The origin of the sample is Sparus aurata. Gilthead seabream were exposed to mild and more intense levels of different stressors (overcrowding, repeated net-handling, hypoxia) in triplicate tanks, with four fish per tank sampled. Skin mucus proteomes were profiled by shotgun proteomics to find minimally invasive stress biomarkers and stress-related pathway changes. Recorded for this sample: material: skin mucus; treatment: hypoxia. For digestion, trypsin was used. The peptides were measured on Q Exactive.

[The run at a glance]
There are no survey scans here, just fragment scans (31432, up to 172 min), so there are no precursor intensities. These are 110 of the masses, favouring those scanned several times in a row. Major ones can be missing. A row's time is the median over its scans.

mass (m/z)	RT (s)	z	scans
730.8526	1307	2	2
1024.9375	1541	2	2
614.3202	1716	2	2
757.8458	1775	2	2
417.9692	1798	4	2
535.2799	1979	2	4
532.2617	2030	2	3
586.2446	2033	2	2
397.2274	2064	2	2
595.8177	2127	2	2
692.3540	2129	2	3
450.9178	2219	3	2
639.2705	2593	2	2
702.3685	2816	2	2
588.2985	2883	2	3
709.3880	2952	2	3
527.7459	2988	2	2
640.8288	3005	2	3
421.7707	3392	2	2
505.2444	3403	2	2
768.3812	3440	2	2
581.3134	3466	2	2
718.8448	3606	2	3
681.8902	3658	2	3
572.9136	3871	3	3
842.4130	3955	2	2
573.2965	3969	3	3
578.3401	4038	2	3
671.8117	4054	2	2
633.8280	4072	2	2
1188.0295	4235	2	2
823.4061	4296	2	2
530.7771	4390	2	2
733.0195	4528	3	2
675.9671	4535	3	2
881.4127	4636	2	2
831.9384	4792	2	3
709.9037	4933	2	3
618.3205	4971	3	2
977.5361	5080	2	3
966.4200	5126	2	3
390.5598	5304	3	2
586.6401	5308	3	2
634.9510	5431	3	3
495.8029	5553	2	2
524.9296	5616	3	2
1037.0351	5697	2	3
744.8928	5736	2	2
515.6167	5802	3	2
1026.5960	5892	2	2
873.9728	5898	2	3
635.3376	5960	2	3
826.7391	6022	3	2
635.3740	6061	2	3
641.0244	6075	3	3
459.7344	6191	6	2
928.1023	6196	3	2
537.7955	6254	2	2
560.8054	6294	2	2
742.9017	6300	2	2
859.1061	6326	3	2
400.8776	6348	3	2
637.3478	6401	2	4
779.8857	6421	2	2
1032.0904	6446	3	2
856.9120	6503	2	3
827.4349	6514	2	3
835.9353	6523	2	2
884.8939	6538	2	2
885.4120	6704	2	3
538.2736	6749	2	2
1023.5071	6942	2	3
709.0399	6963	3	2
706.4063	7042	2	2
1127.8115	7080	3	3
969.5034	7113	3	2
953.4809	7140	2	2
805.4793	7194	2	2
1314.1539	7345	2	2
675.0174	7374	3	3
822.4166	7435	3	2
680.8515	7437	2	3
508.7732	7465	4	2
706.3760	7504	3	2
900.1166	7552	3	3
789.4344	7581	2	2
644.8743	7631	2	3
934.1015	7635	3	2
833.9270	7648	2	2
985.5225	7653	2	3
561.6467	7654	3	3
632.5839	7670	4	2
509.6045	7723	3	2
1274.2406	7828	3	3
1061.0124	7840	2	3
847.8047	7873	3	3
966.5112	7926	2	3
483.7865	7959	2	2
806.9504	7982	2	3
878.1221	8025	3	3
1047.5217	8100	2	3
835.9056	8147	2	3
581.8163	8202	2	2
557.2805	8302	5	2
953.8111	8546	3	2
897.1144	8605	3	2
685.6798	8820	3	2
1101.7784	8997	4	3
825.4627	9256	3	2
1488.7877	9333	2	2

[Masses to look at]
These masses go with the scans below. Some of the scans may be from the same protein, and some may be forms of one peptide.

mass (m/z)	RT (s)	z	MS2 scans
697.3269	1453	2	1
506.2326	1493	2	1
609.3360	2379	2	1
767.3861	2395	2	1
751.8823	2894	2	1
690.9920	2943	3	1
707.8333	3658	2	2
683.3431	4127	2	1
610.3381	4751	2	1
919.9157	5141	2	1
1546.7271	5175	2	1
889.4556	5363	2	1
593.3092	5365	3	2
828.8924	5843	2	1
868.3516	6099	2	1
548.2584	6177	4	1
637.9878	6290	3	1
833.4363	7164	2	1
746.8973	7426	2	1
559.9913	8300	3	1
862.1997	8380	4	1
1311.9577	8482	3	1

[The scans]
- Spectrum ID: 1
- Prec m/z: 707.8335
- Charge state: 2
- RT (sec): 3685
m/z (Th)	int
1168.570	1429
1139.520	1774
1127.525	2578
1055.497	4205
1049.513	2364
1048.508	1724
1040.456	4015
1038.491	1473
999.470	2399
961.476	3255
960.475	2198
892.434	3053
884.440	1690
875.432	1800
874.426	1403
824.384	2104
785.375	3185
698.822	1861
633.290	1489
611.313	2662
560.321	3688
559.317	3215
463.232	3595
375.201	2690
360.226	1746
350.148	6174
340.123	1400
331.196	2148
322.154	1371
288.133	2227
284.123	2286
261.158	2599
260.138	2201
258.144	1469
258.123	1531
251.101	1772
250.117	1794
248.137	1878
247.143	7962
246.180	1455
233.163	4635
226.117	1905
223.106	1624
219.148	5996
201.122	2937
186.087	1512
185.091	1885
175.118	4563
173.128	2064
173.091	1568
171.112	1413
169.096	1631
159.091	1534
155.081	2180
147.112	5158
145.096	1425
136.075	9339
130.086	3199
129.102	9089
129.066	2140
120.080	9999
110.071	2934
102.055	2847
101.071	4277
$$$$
Ranked matches: {"TWQDVTTSSAYR": "80%"}
From: Tumor protein D52 (tpd52, A0A671U4S1), if the peptide is right
Interpreted peaks: imm Q at 101.071, imm Y at 136.075, imm W at 159.091, y1 at 175.118, a2 at 260.138, b2 at 288.133, parent-H2O^2 at 698.822, y7 at 785.375, y8 at 884.440, y9 at 999.470, y10 at 1127.525

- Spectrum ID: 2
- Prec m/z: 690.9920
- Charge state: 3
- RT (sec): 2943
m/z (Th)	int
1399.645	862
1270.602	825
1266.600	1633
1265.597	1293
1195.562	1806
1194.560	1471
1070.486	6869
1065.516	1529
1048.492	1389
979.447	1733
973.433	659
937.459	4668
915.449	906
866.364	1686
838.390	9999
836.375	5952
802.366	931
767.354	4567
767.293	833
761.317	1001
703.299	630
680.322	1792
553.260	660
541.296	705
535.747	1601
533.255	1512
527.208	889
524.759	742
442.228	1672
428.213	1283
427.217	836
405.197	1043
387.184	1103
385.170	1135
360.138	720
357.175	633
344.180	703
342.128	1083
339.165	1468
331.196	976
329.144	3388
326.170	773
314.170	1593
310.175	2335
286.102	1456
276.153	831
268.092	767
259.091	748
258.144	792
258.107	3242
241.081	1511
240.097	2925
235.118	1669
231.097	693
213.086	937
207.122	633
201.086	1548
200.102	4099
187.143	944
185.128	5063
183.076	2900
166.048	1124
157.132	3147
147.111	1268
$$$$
Ranked matches: {"AQEETIETVPHPADQDYK": "99%"}
From: Poly [ADP-ribose] polymerase (PARP3, A0A671UE98)
Interpreted peaks: y1 at 147.111, b2-NH3 at 183.076, b2 at 200.102, y2 at 310.175, internal ETI-H2O at 326.170, b3 at 329.144, internal EET-H2O at 342.128, internal ETI at 344.180, internal EET at 360.138, internal ETVP at 427.217, internal PADQD at 527.208, y9^2 at 535.747, y4 at 553.260, y7 at 836.375, y8 at 973.433, y9 at 1070.486, y11 at 1270.602, y12 at 1399.645
Likely interfering peptide: IAEQVASFQEEK, charge 2, m/z 689.85; its peaks: b2 at 185.128, y2 at 276.153, b3 at 314.170, y3 at 405.197, b4 at 442.228, y4 at 533.255, b5 at 541.296, y5 at 680.322, y6 at 767.354, y7 at 838.390, y8 at 937.459, y9 at 1065.516, y10 at 1194.560, y11 at 1265.597

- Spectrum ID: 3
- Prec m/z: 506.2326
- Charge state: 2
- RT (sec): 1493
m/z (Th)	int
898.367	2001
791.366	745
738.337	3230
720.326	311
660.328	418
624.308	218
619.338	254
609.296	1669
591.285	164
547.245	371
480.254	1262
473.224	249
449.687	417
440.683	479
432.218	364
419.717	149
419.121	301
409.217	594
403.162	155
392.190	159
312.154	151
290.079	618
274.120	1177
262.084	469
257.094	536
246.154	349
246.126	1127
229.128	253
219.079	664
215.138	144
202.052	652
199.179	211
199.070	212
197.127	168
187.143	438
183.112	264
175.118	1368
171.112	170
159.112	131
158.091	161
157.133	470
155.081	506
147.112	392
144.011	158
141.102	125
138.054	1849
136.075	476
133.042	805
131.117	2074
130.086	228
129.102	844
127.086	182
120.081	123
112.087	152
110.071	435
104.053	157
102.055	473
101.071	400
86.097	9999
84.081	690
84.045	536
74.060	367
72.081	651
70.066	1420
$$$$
Ranked matches: {"IC[Carbamidomethyl]EEAYAR": "99%"}
From: 2-oxoglutarate dehydrogenase complex component E1 (OGDH, A0A671TLU4)
Interpreted peaks: imm E-H2O at 84.045, imm L/I at 86.097, imm E at 102.055, imm R-NH3 at 112.087, imm C(cam) at 133.042, imm Y at 136.075, y1-NH3 at 158.091, y1 at 175.118, y2-NH3 at 229.128, a2 at 246.126, y2 at 246.154, internal C[Carbamidomethyl]E-CO at 262.084, b2 at 274.120, internal C[Carbamidomethyl]E at 290.079, y3-NH3 at 392.190, b3 at 403.162, y3 at 409.217, internal C[Carbamidomethyl]EE at 419.121, y7-H2O^2 at 440.683, y7^2 at 449.687, y4 at 480.254, y5-H2O at 591.285, y5 at 609.296, y6-H2O at 720.326, y6 at 738.337, y7 at 898.367

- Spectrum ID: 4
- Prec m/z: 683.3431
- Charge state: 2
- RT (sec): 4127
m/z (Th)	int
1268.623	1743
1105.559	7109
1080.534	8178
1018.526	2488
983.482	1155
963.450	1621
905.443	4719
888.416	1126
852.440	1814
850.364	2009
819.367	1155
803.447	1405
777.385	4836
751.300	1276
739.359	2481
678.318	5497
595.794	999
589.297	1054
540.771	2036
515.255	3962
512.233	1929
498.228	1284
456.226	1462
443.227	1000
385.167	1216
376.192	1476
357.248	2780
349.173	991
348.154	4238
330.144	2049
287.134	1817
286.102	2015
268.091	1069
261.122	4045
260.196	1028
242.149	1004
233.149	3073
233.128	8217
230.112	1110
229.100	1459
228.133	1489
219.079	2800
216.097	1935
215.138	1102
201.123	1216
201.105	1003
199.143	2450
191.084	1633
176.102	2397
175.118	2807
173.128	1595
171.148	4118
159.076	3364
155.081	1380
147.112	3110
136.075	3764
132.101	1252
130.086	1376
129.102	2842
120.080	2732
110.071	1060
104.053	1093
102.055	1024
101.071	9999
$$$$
Ranked matches: {"PYSLQVYPNER": "99%"}
From: dipeptidyl-peptidase IV (DPP9, A0A671VDL2)
Interpreted peaks: imm Q at 101.071, imm E at 102.055, imm Y at 136.075, y1 at 175.118, a2 at 233.128, b2 at 261.122, y2-NH3 at 287.134, b3-H2O at 330.144, b3 at 348.154, b4-H2O at 443.227, y4-NH3 at 498.228, y4 at 515.255, b5 at 589.297, y5 at 678.318, y6 at 777.385, y7-NH3 at 888.416, y7 at 905.443, y8 at 1018.526, y9 at 1105.559, y10 at 1268.623

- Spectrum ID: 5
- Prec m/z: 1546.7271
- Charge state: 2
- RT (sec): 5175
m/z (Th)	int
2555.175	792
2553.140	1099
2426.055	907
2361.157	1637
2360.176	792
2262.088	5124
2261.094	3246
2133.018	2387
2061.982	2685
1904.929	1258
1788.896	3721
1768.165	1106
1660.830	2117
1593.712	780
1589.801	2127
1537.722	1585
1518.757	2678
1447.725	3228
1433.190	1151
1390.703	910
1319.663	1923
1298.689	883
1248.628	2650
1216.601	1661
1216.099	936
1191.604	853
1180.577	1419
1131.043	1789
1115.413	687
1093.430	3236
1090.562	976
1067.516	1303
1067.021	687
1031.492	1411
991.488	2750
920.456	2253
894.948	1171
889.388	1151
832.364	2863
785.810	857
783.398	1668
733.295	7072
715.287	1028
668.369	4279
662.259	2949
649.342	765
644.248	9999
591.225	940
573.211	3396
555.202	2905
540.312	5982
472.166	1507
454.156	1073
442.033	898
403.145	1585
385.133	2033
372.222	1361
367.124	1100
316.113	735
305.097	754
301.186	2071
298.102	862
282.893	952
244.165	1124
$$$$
Ranked matches: {"[Acetyl]-ADSSSTAAVGAAGTDGAAAAGAAGTVAHDGAPAAGPK": "99%"}
From: Mitogen-activated protein kinase (MAPK3, A0A671UCI2)
Interpreted peaks: y2 at 244.165, b3-H2O at 298.102, y3 at 301.186, b3 at 316.113, y4 at 372.222, b4-H2O at 385.133, b4 at 403.145, b5-H2O at 472.166, y6 at 540.312, b6-H2O at 573.211, b6 at 591.225, b7-H2O at 644.248, b7 at 662.259, y8 at 668.369, b8-H2O at 715.287, b8 at 733.295, y9 at 783.398, b9 at 832.364, b10 at 889.388, y22^2 at 894.948, y10 at 920.456, y11 at 991.488, y25^2 at 1031.492, y26^2 at 1067.021, y26^2+i at 1067.516, y12 at 1090.562, y28^2 at 1131.043, y29^2 at 1180.577, y13 at 1191.604, y30^2 at 1216.099, y30^2+i at 1216.601, y14 at 1248.628, y15 at 1319.663, y16 at 1390.703, y17 at 1447.725, y18 at 1518.757, parent-H2O^2 at 1537.722, y19 at 1589.801, y20 at 1660.830, y22 at 1788.896, y25 at 2061.982, y26 at 2133.018, y28 at 2261.094, y28+i at 2262.088, b31 at 2553.140

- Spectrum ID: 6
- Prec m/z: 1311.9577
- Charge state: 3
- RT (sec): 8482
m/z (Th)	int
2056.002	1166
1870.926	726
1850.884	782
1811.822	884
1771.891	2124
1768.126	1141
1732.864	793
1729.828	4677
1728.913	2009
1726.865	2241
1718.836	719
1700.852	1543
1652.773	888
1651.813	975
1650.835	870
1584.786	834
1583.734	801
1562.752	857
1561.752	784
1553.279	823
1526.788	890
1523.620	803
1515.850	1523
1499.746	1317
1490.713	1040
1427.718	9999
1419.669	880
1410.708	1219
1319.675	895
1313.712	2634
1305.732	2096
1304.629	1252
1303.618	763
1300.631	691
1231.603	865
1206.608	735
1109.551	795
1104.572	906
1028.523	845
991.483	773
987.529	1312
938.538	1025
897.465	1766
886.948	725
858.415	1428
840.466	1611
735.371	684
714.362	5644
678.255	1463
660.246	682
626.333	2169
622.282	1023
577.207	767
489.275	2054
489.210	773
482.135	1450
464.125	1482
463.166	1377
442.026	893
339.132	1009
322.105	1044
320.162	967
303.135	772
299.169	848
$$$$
Ranked matches: {"SM[Oxidation]SC[Carbamidomethyl]PSTGLTEENLNQIGQVASSVPVEDFTIHGGLSR": "90%"}
From: 2-oxoglutarate dehydrogenase complex component E1 (OGDH, A0A671TLU4)
Interpreted peaks: internal QIG at 299.169, b3 at 322.105, b4-H2O at 464.125, b4 at 482.135, y5 at 489.275, y6 at 626.333, y13^2 at 714.362, y8 at 840.466, y9 at 987.529, y20^2 at 1028.523, y11 at 1231.603, y25^2 at 1319.675, y13-NH3 at 1410.708, y13 at 1427.718, y28-NH3^2 at 1490.713, b14 at 1523.620, y14 at 1526.788, y16 at 1700.852, y33^2 at 1726.865, y17 at 1771.891
Likely interfering peptide: VPFVDEPIPDPIPQAAPAPVSAAVAR, charge 2, m/z 1312.71; its peaks: b8 at 897.465, y10 at 938.538, b10 at 1109.551, y16 at 1515.850

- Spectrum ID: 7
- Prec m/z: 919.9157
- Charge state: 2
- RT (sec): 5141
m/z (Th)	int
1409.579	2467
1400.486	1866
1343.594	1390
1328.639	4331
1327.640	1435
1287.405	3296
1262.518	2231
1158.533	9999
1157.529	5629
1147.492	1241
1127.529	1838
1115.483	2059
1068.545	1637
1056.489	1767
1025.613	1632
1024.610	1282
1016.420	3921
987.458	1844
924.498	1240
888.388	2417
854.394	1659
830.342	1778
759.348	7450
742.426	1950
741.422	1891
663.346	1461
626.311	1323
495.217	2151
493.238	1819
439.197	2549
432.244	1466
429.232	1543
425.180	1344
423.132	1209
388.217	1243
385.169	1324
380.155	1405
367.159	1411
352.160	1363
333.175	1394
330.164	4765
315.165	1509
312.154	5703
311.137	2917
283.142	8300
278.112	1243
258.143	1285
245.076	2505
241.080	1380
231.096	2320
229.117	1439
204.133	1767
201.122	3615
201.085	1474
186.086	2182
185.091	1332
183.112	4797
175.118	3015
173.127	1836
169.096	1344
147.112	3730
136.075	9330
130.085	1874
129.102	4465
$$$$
Ranked matches: {"FYNADLVWC[Carbamidomethyl]QEEHK": "90%"}
From: 2-oxoglutarate dehydrogenase complex component E1 (OGDH, A0A671TLU4)
Interpreted peaks: y1-H2O at 129.102, y1-NH3 at 130.085, imm Y at 136.075, y1 at 147.112, a2 at 283.142, b2 at 311.137, b3 at 425.180, y6 at 830.342, y7 at 1016.420, y8 at 1115.483, y10 at 1343.594, b11-NH3 at 1409.579
Likely interfering peptide: VTEVFDC[Carbamidomethyl]VEPDDVEGK, charge 2, m/z 919.41; its peaks: b2 at 201.122, y2 at 204.133, b3 at 330.164, y3 at 333.175, b4 at 429.232, y4 at 432.244, y7 at 759.348, y8 at 888.388, y9 at 987.458, y10 at 1147.492, y11 at 1262.518

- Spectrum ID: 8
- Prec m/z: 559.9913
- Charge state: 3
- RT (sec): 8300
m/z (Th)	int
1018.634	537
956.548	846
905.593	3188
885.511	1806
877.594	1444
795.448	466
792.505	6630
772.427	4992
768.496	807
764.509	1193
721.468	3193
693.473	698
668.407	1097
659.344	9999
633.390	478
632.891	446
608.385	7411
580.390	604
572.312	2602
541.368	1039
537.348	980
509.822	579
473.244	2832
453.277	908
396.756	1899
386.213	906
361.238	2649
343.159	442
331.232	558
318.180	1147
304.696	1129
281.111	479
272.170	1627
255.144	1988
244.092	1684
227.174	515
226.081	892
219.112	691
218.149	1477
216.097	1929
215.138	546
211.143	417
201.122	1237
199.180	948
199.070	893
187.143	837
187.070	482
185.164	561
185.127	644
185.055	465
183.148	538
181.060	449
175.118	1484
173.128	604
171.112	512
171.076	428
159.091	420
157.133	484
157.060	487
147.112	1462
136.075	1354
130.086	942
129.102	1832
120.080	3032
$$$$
Ranked matches: {"NEVAFVIHNLPIIAK": "90%"}
From: selenide, water dikinase (SEPHS2, A0A671TV49)
Interpreted peaks: imm F at 120.080, y1-H2O at 129.102, y1-NH3 at 130.086, y1 at 147.112, y2-NH3 at 201.122, a2 at 216.097, y2 at 218.149, b2-H2O at 226.081, b2 at 244.092, y3 at 331.232, b3 at 343.159, y8^2 at 453.277, y9^2 at 509.822, y5 at 541.368, y11^2 at 632.891, y11^2+i at 633.390, y12^2 at 668.407, y7 at 768.496, y9 at 1018.634

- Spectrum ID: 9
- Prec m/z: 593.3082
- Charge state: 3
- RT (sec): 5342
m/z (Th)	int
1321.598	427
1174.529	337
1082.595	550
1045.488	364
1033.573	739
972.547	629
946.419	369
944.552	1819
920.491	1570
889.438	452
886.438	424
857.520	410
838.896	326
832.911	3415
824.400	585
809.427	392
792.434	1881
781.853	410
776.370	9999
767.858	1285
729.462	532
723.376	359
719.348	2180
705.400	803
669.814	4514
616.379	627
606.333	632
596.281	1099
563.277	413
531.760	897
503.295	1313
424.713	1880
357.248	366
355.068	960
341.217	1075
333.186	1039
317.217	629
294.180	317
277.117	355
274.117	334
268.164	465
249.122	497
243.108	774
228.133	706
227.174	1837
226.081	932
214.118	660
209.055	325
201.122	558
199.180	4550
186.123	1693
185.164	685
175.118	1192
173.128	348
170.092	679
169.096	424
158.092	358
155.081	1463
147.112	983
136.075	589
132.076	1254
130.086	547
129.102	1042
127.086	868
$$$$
Ranked matches: {"ILNVFEVDRETEGTR": "99%"}
From: Poly [ADP-ribose] polymerase (PARP3, A0A671UE98)
Interpreted peaks: y1-NH3 at 158.092, y1 at 175.118, internal NV-CO at 186.123, a2 at 199.180, internal NV at 214.118, b2 at 227.174, internal LN at 228.133, internal FE-CO at 249.122, internal FE at 277.117, y3 at 333.186, b3 at 341.217, y7^2 at 424.713, y9^2 at 531.760, y5 at 563.277, y10^2 at 596.281, y11^2 at 669.814, y12^2 at 719.348, y13-NH3^2 at 767.858, y13^2 at 776.370, y14-NH3^2 at 824.400, y14^2 at 832.911, y8-NH3 at 946.419, y9-NH3 at 1045.488, y10-NH3 at 1174.529, y11-NH3 at 1321.598

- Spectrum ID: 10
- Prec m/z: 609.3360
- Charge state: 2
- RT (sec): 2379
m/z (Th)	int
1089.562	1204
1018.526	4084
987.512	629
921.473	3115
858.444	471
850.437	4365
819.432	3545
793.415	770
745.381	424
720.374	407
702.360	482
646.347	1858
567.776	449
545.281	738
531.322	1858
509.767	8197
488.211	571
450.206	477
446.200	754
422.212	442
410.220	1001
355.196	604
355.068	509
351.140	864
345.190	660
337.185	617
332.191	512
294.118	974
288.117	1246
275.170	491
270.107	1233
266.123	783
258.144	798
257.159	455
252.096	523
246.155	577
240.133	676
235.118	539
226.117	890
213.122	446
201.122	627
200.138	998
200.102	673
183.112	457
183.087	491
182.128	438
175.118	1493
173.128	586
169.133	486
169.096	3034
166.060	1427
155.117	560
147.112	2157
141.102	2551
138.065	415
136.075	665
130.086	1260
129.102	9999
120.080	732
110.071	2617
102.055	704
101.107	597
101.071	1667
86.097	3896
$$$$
Ranked matches: {"KAPAGFDSVVAR": "99%"}
From: Poly [ADP-ribose] polymerase (PARP3, A0A671UE98)
Interpreted peaks: a1 at 101.107, imm F at 120.080, y1 at 175.118, b2-H2O at 182.128, b2-NH3 at 183.112, b2 at 200.138, internal PAG at 226.117, internal APA at 240.133, y2 at 246.155, internal PAGFD at 488.211, y10^2 at 509.767, y5 at 531.322, y11^2 at 545.281, y6 at 646.347, y7 at 793.415, y8 at 850.437, y9 at 921.473, y10 at 1018.526, y11 at 1089.562

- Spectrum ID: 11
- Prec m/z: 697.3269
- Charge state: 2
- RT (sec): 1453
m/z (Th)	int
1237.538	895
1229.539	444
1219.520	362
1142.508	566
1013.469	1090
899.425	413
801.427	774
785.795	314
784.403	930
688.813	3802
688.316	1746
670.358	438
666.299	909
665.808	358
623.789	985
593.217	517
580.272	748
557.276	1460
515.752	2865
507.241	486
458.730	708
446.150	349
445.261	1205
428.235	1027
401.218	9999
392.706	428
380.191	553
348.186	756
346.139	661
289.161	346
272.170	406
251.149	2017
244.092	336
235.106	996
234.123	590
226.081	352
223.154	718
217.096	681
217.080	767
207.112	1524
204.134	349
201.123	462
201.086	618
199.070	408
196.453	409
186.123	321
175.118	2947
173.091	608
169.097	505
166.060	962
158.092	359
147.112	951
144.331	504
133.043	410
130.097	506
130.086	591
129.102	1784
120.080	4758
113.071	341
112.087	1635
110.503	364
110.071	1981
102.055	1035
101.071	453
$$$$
Ranked matches: {"FSENDNLENRR": "99%"}
From: Poly [ADP-ribose] polymerase (PARP3, A0A671UE98)
Interpreted peaks: imm E at 102.055, imm R-NH3 at 112.087, imm F at 120.080, y1-NH3 at 158.092, y1 at 175.118, internal SE-H2O at 199.070, a2 at 207.112, internal SE at 217.080, b2-H2O at 217.096, internal EN-H2O at 226.081, b2 at 235.106, internal EN at 244.092, b3-H2O at 346.139, y6-NH3^2 at 392.706, y6^2 at 401.218, y3-NH3 at 428.235, y3 at 445.261, internal SEND at 446.150, y7^2 at 458.730, y8-NH3^2 at 507.241, y8^2 at 515.752, y4-NH3 at 557.276, y9^2 at 580.272, b5 at 593.217, y10^2 at 623.789, y5-NH3 at 670.358, parent-H2O^2 at 688.316, parent-NH3^2 at 688.813, y6-NH3 at 784.403, y6 at 801.427, y7-NH3 at 899.425, y8-NH3 at 1013.469, y9-NH3 at 1142.508, b10 at 1219.520, y10-NH3 at 1229.539

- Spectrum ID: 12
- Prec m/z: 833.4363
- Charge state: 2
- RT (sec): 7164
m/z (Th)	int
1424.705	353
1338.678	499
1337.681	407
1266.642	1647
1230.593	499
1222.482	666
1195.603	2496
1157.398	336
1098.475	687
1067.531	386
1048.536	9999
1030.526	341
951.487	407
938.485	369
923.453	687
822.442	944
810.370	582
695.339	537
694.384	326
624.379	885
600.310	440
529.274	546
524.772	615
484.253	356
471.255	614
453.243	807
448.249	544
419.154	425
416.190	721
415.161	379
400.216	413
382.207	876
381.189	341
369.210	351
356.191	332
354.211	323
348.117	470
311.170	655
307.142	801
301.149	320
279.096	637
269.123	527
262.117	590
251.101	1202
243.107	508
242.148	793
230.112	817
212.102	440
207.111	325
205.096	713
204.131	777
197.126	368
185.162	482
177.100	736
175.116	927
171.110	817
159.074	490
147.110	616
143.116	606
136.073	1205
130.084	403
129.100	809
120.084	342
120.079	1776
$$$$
Ranked matches: {"GLASAAFPEGAFVSVSR": "99%"}
From: Phospholipase A2-activating protein (PLAA, A0A671YXC1)
Interpreted peaks: imm F at 120.079, a2 at 143.116, internal AS at 159.074, b2 at 171.110, y1 at 175.116, internal ASA-H2O at 212.102, internal ASA at 230.112, b3 at 242.148, internal ASAA at 301.149, b4-H2O at 311.170, b5-H2O at 382.207, b5 at 400.216, y4 at 448.249, b6-H2O at 453.243, b6 at 471.255, y10^2 at 524.772, b7-H2O at 600.310, y6 at 694.384, y8 at 822.442, y9 at 951.487, y10-H2O at 1030.526, y10 at 1048.536, y11 at 1195.603, y12 at 1266.642, y13 at 1337.681, y13+i at 1338.678, y14 at 1424.705

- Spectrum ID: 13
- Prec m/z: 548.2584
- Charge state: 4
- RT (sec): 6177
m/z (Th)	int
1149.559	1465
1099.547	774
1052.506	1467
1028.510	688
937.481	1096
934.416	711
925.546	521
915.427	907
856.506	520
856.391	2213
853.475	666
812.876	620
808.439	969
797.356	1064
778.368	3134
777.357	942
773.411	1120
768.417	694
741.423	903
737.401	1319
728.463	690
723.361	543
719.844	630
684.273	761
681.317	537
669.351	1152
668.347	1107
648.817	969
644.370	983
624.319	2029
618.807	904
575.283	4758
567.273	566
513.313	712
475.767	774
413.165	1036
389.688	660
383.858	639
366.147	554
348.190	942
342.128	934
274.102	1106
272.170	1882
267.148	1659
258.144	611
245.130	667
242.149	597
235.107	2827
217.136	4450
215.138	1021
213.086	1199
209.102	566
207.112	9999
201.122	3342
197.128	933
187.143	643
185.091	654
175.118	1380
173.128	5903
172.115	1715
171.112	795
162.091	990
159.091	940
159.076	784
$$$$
Ranked matches: {"SFMISADMAHAIHPNYQEK": "99%"}
From: Aspartyl aminopeptidase (DNPEP, A0A671YVA6)
Interpreted peaks: a2 at 207.112, b2 at 235.107, y2-H2O at 258.144, internal SAD at 274.102, b3 at 366.147, y6^2 at 389.688, y4 at 567.273, y10^2 at 618.807, y5 at 681.317, y12^2 at 719.844, y13^2 at 777.357, y6 at 778.368, y14^2 at 812.876, y15^2 at 856.391, y7 at 915.427, y8 at 1028.510, y9 at 1099.547
Likely interfering peptide: SLFFPDEAINTHPR, charge 3, m/z 548.61; its peaks: y1 at 175.118, b2 at 201.122, y2 at 272.170, b3 at 348.190, y5 at 624.319, y6 at 737.401, y7 at 808.439, y8 at 937.481, y9 at 1052.506, y10 at 1149.559

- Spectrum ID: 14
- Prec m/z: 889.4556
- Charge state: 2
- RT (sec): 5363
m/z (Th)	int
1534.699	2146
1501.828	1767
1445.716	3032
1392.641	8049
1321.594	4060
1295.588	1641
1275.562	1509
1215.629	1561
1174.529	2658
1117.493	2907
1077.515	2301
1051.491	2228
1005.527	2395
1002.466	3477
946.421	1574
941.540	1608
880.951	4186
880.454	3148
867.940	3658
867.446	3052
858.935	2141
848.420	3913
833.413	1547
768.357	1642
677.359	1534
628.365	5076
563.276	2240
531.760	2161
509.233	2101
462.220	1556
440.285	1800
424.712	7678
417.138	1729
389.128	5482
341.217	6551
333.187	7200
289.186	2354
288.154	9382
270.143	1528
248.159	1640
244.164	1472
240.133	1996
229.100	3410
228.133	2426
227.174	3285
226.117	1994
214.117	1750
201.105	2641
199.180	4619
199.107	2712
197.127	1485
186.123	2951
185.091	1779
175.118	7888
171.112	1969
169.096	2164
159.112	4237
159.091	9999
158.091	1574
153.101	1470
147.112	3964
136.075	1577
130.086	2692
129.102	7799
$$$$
The same neutral mass as scan 9, at another charge and at about the same time. The peaks in common include that scan's b2, b3, y1, y3, y5, y7^2 and y9^2.
Ranked matches: {"ILNVFEVDRETEGTR": "99%"}
From: Poly [ADP-ribose] polymerase (PARP3, A0A671UE98)
Interpreted peaks: y1-NH3 at 158.091, y1 at 175.118, a2 at 199.180, b2 at 227.174, y3 at 333.187, b3 at 341.217, y7^2 at 424.712, b4 at 440.285, y9^2 at 531.760, y5 at 563.276, y7 at 848.420, parent-H2O^2 at 880.454, parent-H2O^2+i at 880.951, y8-NH3 at 946.421, y10-NH3 at 1174.529, b10 at 1215.629, y11-NH3 at 1321.594, b12 at 1445.716, y13-NH3 at 1534.699

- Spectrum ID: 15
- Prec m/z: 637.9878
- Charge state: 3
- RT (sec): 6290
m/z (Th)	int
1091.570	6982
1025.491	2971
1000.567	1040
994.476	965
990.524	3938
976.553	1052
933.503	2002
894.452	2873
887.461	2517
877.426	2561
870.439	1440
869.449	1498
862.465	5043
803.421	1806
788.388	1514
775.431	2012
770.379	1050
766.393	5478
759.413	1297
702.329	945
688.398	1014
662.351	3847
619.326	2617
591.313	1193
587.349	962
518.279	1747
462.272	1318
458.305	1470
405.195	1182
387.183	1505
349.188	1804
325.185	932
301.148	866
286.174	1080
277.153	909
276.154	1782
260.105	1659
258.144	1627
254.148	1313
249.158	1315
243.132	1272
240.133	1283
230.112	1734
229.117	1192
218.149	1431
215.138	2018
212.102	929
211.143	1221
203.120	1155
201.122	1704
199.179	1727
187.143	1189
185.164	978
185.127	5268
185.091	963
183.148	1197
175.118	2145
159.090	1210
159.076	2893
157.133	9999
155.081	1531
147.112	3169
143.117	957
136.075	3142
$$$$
Ranked matches: {"QKFETPGVMQFTLEEK": "99%"}
From: 2-oxoglutarate dehydrogenase complex component E1 (OGDH, A0A671TLU4)
Interpreted peaks: y1 at 147.112, b2-NH3 at 240.133, internal PGV at 254.148, y2-H2O at 258.144, y2 at 276.154, y3-H2O at 387.183, y3 at 405.195, y4 at 518.279, y5 at 619.326, y6 at 766.393, b7-H2O at 770.379, b7 at 788.388, b8-H2O at 869.449, b8-NH3 at 870.439, y7-NH3 at 877.426, b8 at 887.461, y7 at 894.452, y8 at 1025.491
Likely interfering peptide: AITGASLAEIMAK, charge 2, m/z 638.35; its peaks: b2 at 185.127, y2 at 218.149, b3 at 286.174, y3 at 349.188, y4 at 462.272, y5 at 591.313, y6 at 662.351, y7 at 775.431, y8 at 862.465, y9 at 933.503, y10 at 990.524, y11 at 1091.570

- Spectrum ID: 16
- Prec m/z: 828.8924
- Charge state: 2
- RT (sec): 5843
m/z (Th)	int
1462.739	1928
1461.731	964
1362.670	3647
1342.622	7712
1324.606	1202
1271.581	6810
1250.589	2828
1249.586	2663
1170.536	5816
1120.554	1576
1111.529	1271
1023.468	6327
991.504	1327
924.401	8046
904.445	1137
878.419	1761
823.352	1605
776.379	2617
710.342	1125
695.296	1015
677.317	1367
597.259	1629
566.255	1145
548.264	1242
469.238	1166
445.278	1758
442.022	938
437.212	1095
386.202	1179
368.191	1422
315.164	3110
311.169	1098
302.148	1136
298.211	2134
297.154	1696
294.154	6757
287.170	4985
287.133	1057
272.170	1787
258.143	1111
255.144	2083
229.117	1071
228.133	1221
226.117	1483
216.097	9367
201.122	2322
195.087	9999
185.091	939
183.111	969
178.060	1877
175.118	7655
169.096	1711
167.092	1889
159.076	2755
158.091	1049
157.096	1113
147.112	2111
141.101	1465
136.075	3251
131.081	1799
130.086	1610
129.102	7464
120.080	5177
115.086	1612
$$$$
Ranked matches: {"SAGVATFVTQEEFDR": "90%"}
From: dipeptidyl-peptidase IV (DPP9, A0A671VDL2)
Interpreted peaks: imm F at 120.080, internal GV-CO at 129.102, a2 at 131.081, internal GV at 157.096, y1-NH3 at 158.091, b2 at 159.076, y1 at 175.118, internal VT-H2O at 183.111, internal VT at 201.122, b3 at 216.097, internal AGV at 228.133, a4 at 287.170, b4-H2O at 297.154, b4 at 315.164, b5-H2O at 368.191, b5 at 386.202, y3 at 437.212, b6-H2O at 469.238, y4 at 566.255, y5 at 695.296, y6 at 823.352, y7 at 924.401, y8 at 1023.468, y9 at 1170.536, y10 at 1271.581, y11-H2O at 1324.606, y11 at 1342.622
Likely interfering peptide: GHVIEEISVMGTPMR, charge 2, m/z 828.41; its peaks: b2 at 195.087, b3 at 294.154, y8 at 878.419, y9 at 991.504, y11 at 1249.586, y12 at 1362.670, y13 at 1461.731

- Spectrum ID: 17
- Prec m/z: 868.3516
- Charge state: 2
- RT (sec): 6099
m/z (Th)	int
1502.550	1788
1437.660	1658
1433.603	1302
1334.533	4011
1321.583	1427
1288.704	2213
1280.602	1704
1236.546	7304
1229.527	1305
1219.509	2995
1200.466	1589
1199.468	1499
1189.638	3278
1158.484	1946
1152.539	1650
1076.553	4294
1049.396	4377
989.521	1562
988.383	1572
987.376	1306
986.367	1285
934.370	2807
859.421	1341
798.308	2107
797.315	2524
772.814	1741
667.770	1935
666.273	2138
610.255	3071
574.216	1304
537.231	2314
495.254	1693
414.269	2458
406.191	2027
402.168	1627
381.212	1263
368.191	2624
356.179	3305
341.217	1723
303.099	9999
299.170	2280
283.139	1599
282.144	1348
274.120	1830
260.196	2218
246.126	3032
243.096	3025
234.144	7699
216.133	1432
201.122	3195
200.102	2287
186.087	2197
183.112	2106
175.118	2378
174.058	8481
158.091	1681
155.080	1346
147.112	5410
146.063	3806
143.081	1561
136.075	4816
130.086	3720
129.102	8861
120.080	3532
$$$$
Ranked matches: {"[Acetyl]-MEVDGIDHMEMGDSK": "99%"}
From: 26S proteasome regulatory subunit 8 (PSMC5, A0A671UJ01)
Interpreted peaks: y1-H2O at 129.102, y1-NH3 at 130.086, a1 at 146.063, y1 at 147.112, b1 at 174.058, y2-H2O at 216.133, y2 at 234.144, b2 at 303.099, b3 at 402.168, y4 at 406.191, y5 at 537.231, b5 at 574.216, y11^2 at 610.255, y6 at 666.273, y12^2 at 667.770, y14-H2O^2 at 772.814, y7 at 797.315, y8 at 934.370, y9 at 1049.396, b10 at 1199.468, b10+i at 1200.466, y11 at 1219.509, y12 at 1334.533, y13 at 1433.603, b13 at 1502.550

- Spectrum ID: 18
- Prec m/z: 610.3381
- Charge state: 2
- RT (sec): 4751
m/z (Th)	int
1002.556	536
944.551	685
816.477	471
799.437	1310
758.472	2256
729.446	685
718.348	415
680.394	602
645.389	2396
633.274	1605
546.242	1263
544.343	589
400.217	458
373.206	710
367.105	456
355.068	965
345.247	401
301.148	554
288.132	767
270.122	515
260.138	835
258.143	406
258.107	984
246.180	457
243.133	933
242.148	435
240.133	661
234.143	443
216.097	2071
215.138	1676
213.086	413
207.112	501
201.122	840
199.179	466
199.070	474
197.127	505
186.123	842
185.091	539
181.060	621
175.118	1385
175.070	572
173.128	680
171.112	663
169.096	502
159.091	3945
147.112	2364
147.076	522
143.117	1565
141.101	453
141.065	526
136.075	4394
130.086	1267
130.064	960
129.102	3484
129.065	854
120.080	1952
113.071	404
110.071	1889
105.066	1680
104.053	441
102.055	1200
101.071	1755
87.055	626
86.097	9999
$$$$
Ranked matches: {"SSTWLTAQVVK": "99%"}
From: Complement component 5 (c5, A0A671TKG8)
Interpreted peaks: imm L/I at 86.097, imm Q at 101.071, y1-H2O at 129.102, y1-NH3 at 130.086, a2 at 147.076, y1 at 147.112, imm W at 159.091, b2 at 175.070, y2 at 246.180, b3-H2O at 258.107, internal TAQ at 301.148, y3 at 345.247, internal TAQV at 400.217, y5 at 544.343, y6 at 645.389, y7 at 758.472, y8 at 944.551

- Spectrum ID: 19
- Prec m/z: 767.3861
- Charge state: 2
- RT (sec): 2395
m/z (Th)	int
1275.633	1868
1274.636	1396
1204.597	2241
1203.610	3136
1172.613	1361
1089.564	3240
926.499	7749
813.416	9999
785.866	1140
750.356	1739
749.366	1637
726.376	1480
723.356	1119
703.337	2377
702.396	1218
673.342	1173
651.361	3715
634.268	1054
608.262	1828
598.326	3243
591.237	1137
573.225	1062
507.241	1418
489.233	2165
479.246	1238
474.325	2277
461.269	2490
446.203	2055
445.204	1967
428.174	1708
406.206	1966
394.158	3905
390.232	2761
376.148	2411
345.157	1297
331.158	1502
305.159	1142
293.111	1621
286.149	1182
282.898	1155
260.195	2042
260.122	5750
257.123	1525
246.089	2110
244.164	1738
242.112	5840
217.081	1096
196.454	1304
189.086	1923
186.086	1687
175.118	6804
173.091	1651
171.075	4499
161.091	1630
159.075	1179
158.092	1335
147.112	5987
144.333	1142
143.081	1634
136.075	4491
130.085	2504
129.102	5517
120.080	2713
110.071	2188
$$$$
Ranked matches: {"TSAANYISQHASGVK": "99%"}
From: Complement component 5 (c5, A0A671TKG8)
Interpreted peaks: imm H at 110.071, y1-H2O at 129.102, y1-NH3 at 130.085, imm Y at 136.075, internal AA at 143.081, y1 at 147.112, internal AN-CO at 158.092, internal SA at 159.075, a2 at 161.091, b2-H2O at 171.075, internal AN at 186.086, b2 at 189.086, b3-H2O at 242.112, internal AAN at 257.123, b3 at 260.122, b4 at 331.158, y4 at 390.232, b5-NH3 at 428.174, b5 at 445.204, y5 at 461.269, b6-NH3 at 591.237, y6 at 598.326, b6 at 608.262, y13^2 at 673.342, b7-H2O at 703.337, y8 at 813.416, y9 at 926.499, y10 at 1089.564, y11 at 1203.610, y12 at 1274.636, y12+i at 1275.633

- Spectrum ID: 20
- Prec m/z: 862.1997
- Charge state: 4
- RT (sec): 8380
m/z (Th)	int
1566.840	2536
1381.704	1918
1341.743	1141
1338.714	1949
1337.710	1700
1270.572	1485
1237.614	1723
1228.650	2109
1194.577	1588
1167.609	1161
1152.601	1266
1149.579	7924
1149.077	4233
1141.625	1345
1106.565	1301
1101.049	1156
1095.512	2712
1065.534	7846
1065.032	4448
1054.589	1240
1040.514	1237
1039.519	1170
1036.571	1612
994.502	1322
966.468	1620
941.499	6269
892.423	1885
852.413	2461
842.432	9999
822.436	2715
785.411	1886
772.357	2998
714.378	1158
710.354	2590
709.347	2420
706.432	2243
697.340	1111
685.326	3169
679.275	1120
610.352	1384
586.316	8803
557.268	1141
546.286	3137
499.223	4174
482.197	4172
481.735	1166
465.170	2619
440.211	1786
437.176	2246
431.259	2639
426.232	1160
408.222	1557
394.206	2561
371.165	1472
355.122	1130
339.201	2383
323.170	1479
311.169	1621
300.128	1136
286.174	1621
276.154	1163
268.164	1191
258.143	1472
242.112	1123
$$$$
Ranked matches: {"NANAGAPPGAAYQSPLGLSAAPQLSSLVGAQPNVEK": "90%"}
From: 2-oxoglutarate dehydrogenase complex component E1 (OGDH, A0A671TLU4)
Interpreted peaks: y2-H2O at 258.143, internal PLG at 268.164, y2 at 276.154, b3 at 300.128, internal PNV at 311.169, internal GAPP at 323.170, internal PQL at 339.201, b4 at 371.165, internal PPGAA at 394.206, internal QSPL at 426.232, internal PNVE at 440.211, b6-NH3 at 482.197, b6 at 499.223, internal PPGAAY at 557.268, y5 at 586.316, y6 at 714.378, y7 at 785.411, y8 at 842.432, b11 at 892.423, y9 at 941.499, y10-H2O at 1036.571, y10 at 1054.589, y11 at 1141.625, y12 at 1228.650, b14 at 1270.572, y15 at 1566.840

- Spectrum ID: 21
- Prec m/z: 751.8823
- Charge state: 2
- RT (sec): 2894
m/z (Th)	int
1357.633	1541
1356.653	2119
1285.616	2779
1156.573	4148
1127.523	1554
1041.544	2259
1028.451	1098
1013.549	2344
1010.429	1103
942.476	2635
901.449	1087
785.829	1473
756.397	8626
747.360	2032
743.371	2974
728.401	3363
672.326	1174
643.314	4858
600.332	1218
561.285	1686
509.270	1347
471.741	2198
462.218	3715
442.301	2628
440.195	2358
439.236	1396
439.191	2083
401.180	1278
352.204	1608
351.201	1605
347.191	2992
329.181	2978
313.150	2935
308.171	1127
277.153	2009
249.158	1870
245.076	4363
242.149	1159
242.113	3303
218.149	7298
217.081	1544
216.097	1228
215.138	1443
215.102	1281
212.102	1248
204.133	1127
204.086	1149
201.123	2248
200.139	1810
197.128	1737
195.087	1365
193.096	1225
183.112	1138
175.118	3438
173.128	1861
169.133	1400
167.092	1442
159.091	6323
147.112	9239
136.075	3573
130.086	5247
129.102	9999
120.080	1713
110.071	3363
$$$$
Ranked matches: {"RSSSPQIWVDEAK": "99%"}
From: dipeptidyl-peptidase IV (DPP9, A0A671VDL2)
Interpreted peaks: y1-H2O at 129.102, y1-NH3 at 130.086, y1 at 147.112, imm W at 159.091, y2-H2O at 200.139, y2-NH3 at 201.123, internal VD at 215.102, internal DE-CO at 217.081, y2 at 218.149, internal QI at 242.149, internal DE at 245.076, internal SPQ at 313.150, y3-H2O at 329.181, y3 at 347.191, b4-NH3 at 401.180, y4 at 462.218, b8^2 at 471.741, y5 at 561.285, b6 at 643.314, a7 at 728.401, parent-NH3^2 at 743.371, y6 at 747.360, b7 at 756.397, b8 at 942.476, a9 at 1013.549, b9 at 1041.544, b10 at 1156.573, b11 at 1285.616, b12 at 1356.653

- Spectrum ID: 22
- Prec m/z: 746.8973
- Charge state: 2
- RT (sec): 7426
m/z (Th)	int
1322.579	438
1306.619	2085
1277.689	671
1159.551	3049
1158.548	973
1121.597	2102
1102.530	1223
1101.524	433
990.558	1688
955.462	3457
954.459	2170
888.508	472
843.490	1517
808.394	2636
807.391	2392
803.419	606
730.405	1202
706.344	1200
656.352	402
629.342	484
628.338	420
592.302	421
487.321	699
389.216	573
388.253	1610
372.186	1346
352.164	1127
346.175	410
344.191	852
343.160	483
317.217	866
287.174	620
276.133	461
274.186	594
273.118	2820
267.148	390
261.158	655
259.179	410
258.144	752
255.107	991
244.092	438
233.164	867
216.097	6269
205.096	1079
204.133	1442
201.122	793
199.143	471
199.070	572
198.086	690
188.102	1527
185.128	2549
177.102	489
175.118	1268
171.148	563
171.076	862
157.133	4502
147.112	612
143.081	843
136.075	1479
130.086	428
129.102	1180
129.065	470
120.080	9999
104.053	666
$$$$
Ranked matches: {"NTGVMFLNEVALGK": "99%"}
From: Poly [ADP-ribose] polymerase (PARP3, A0A671UE98)
Interpreted peaks: imm M at 104.053, imm F at 120.080, y1-H2O at 129.102, y1-NH3 at 130.086, y1 at 147.112, internal AL-CO at 157.133, internal AL at 185.128, a2 at 188.102, b2-H2O at 198.086, b2-NH3 at 199.070, y2 at 204.133, b2 at 216.097, internal FL-CO at 233.164, internal NE at 244.092, b3-H2O at 255.107, internal TGV at 258.144, internal FL at 261.158, b3 at 273.118, y3 at 317.217, internal NEV at 343.160, a4 at 344.191, b4 at 372.186, y4 at 388.253, y5 at 487.321, y7 at 730.405, y8 at 843.490, y9 at 990.558, y10 at 1121.597, b11-H2O at 1158.548, y12 at 1277.689

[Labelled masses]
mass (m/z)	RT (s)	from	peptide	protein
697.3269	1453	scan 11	FSENDNLENRR	PARP3
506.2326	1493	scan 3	IC[Carbamidomethyl]EEAYAR	OGDH
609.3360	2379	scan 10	KAPAGFDSVVAR	PARP3
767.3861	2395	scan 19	TSAANYISQHASGVK	Complement component 5 (A0A671TKG8)
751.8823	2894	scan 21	RSSSPQIWVDEAK	DPP9
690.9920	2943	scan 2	AQEETIETVPHPADQDYK	PARP3
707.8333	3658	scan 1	TWQDVTTSSAYR (uncertain)	tpd52, if the peptide is right
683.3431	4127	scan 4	PYSLQVYPNER	DPP9
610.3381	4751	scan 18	SSTWLTAQVVK	Complement component 5 (A0A671TKG8)
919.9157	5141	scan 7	FYNADLVWC[Carbamidomethyl]QEEHK	OGDH
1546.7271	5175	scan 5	[Acetyl]-ADSSSTAAVGAAGTDGAAAAGAAGTVAHDGAPAAGPK	MAPK3
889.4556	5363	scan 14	ILNVFEVDRETEGTR	PARP3
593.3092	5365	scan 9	ILNVFEVDRETEGTR	PARP3
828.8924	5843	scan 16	SAGVATFVTQEEFDR	DPP9
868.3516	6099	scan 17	[Acetyl]-MEVDGIDHMEMGDSK	PSMC5
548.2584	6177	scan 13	SFMISADMAHAIHPNYQEK	DNPEP
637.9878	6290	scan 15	QKFETPGVMQFTLEEK	OGDH
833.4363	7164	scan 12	GLASAAFPEGAFVSVSR	PLAA
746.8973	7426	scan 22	NTGVMFLNEVALGK	PARP3
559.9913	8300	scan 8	NEVAFVIHNLPIIAK	SEPHS2
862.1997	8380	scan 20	NANAGAPPGAAYQSPLGLSAAPQLSSLVGAQPNVEK	OGDH
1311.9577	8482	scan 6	SM[Oxidation]SC[Carbamidomethyl]PSTGLTEENLNQIGQVASSVPVEDFTIHGGLSR	OGDH

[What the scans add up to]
- Scans 2, 9, 10, 11, 14 and 22: 5 peptides of Poly [ADP-ribose] polymerase (PARP3, A0A671UE98). These scans cover residues 317-334, 370-395, 446-459 and 472-483 of its 545 residues.
- Scans 3, 6, 7, 15 and 20: 5 peptides of 2-oxoglutarate dehydrogenase complex component E1 (OGDH, A0A671TLU4). These scans cover residues 82-117, 231-246, 560-567, 596-632 and 943-956 of its 1018 residues.
- Scans 4, 16 and 21: 3 peptides of dipeptidyl-peptidase IV (DPP9, A0A671VDL2). These scans cover residues 303-317, 567-579 and 898-908 of its 932 residues.
- Scans 18 and 19: 2 peptides of Complement component 5 (c5, A0A671TKG8). These scans cover residues 1079-1089 and 1182-1196 of its 1691 residues.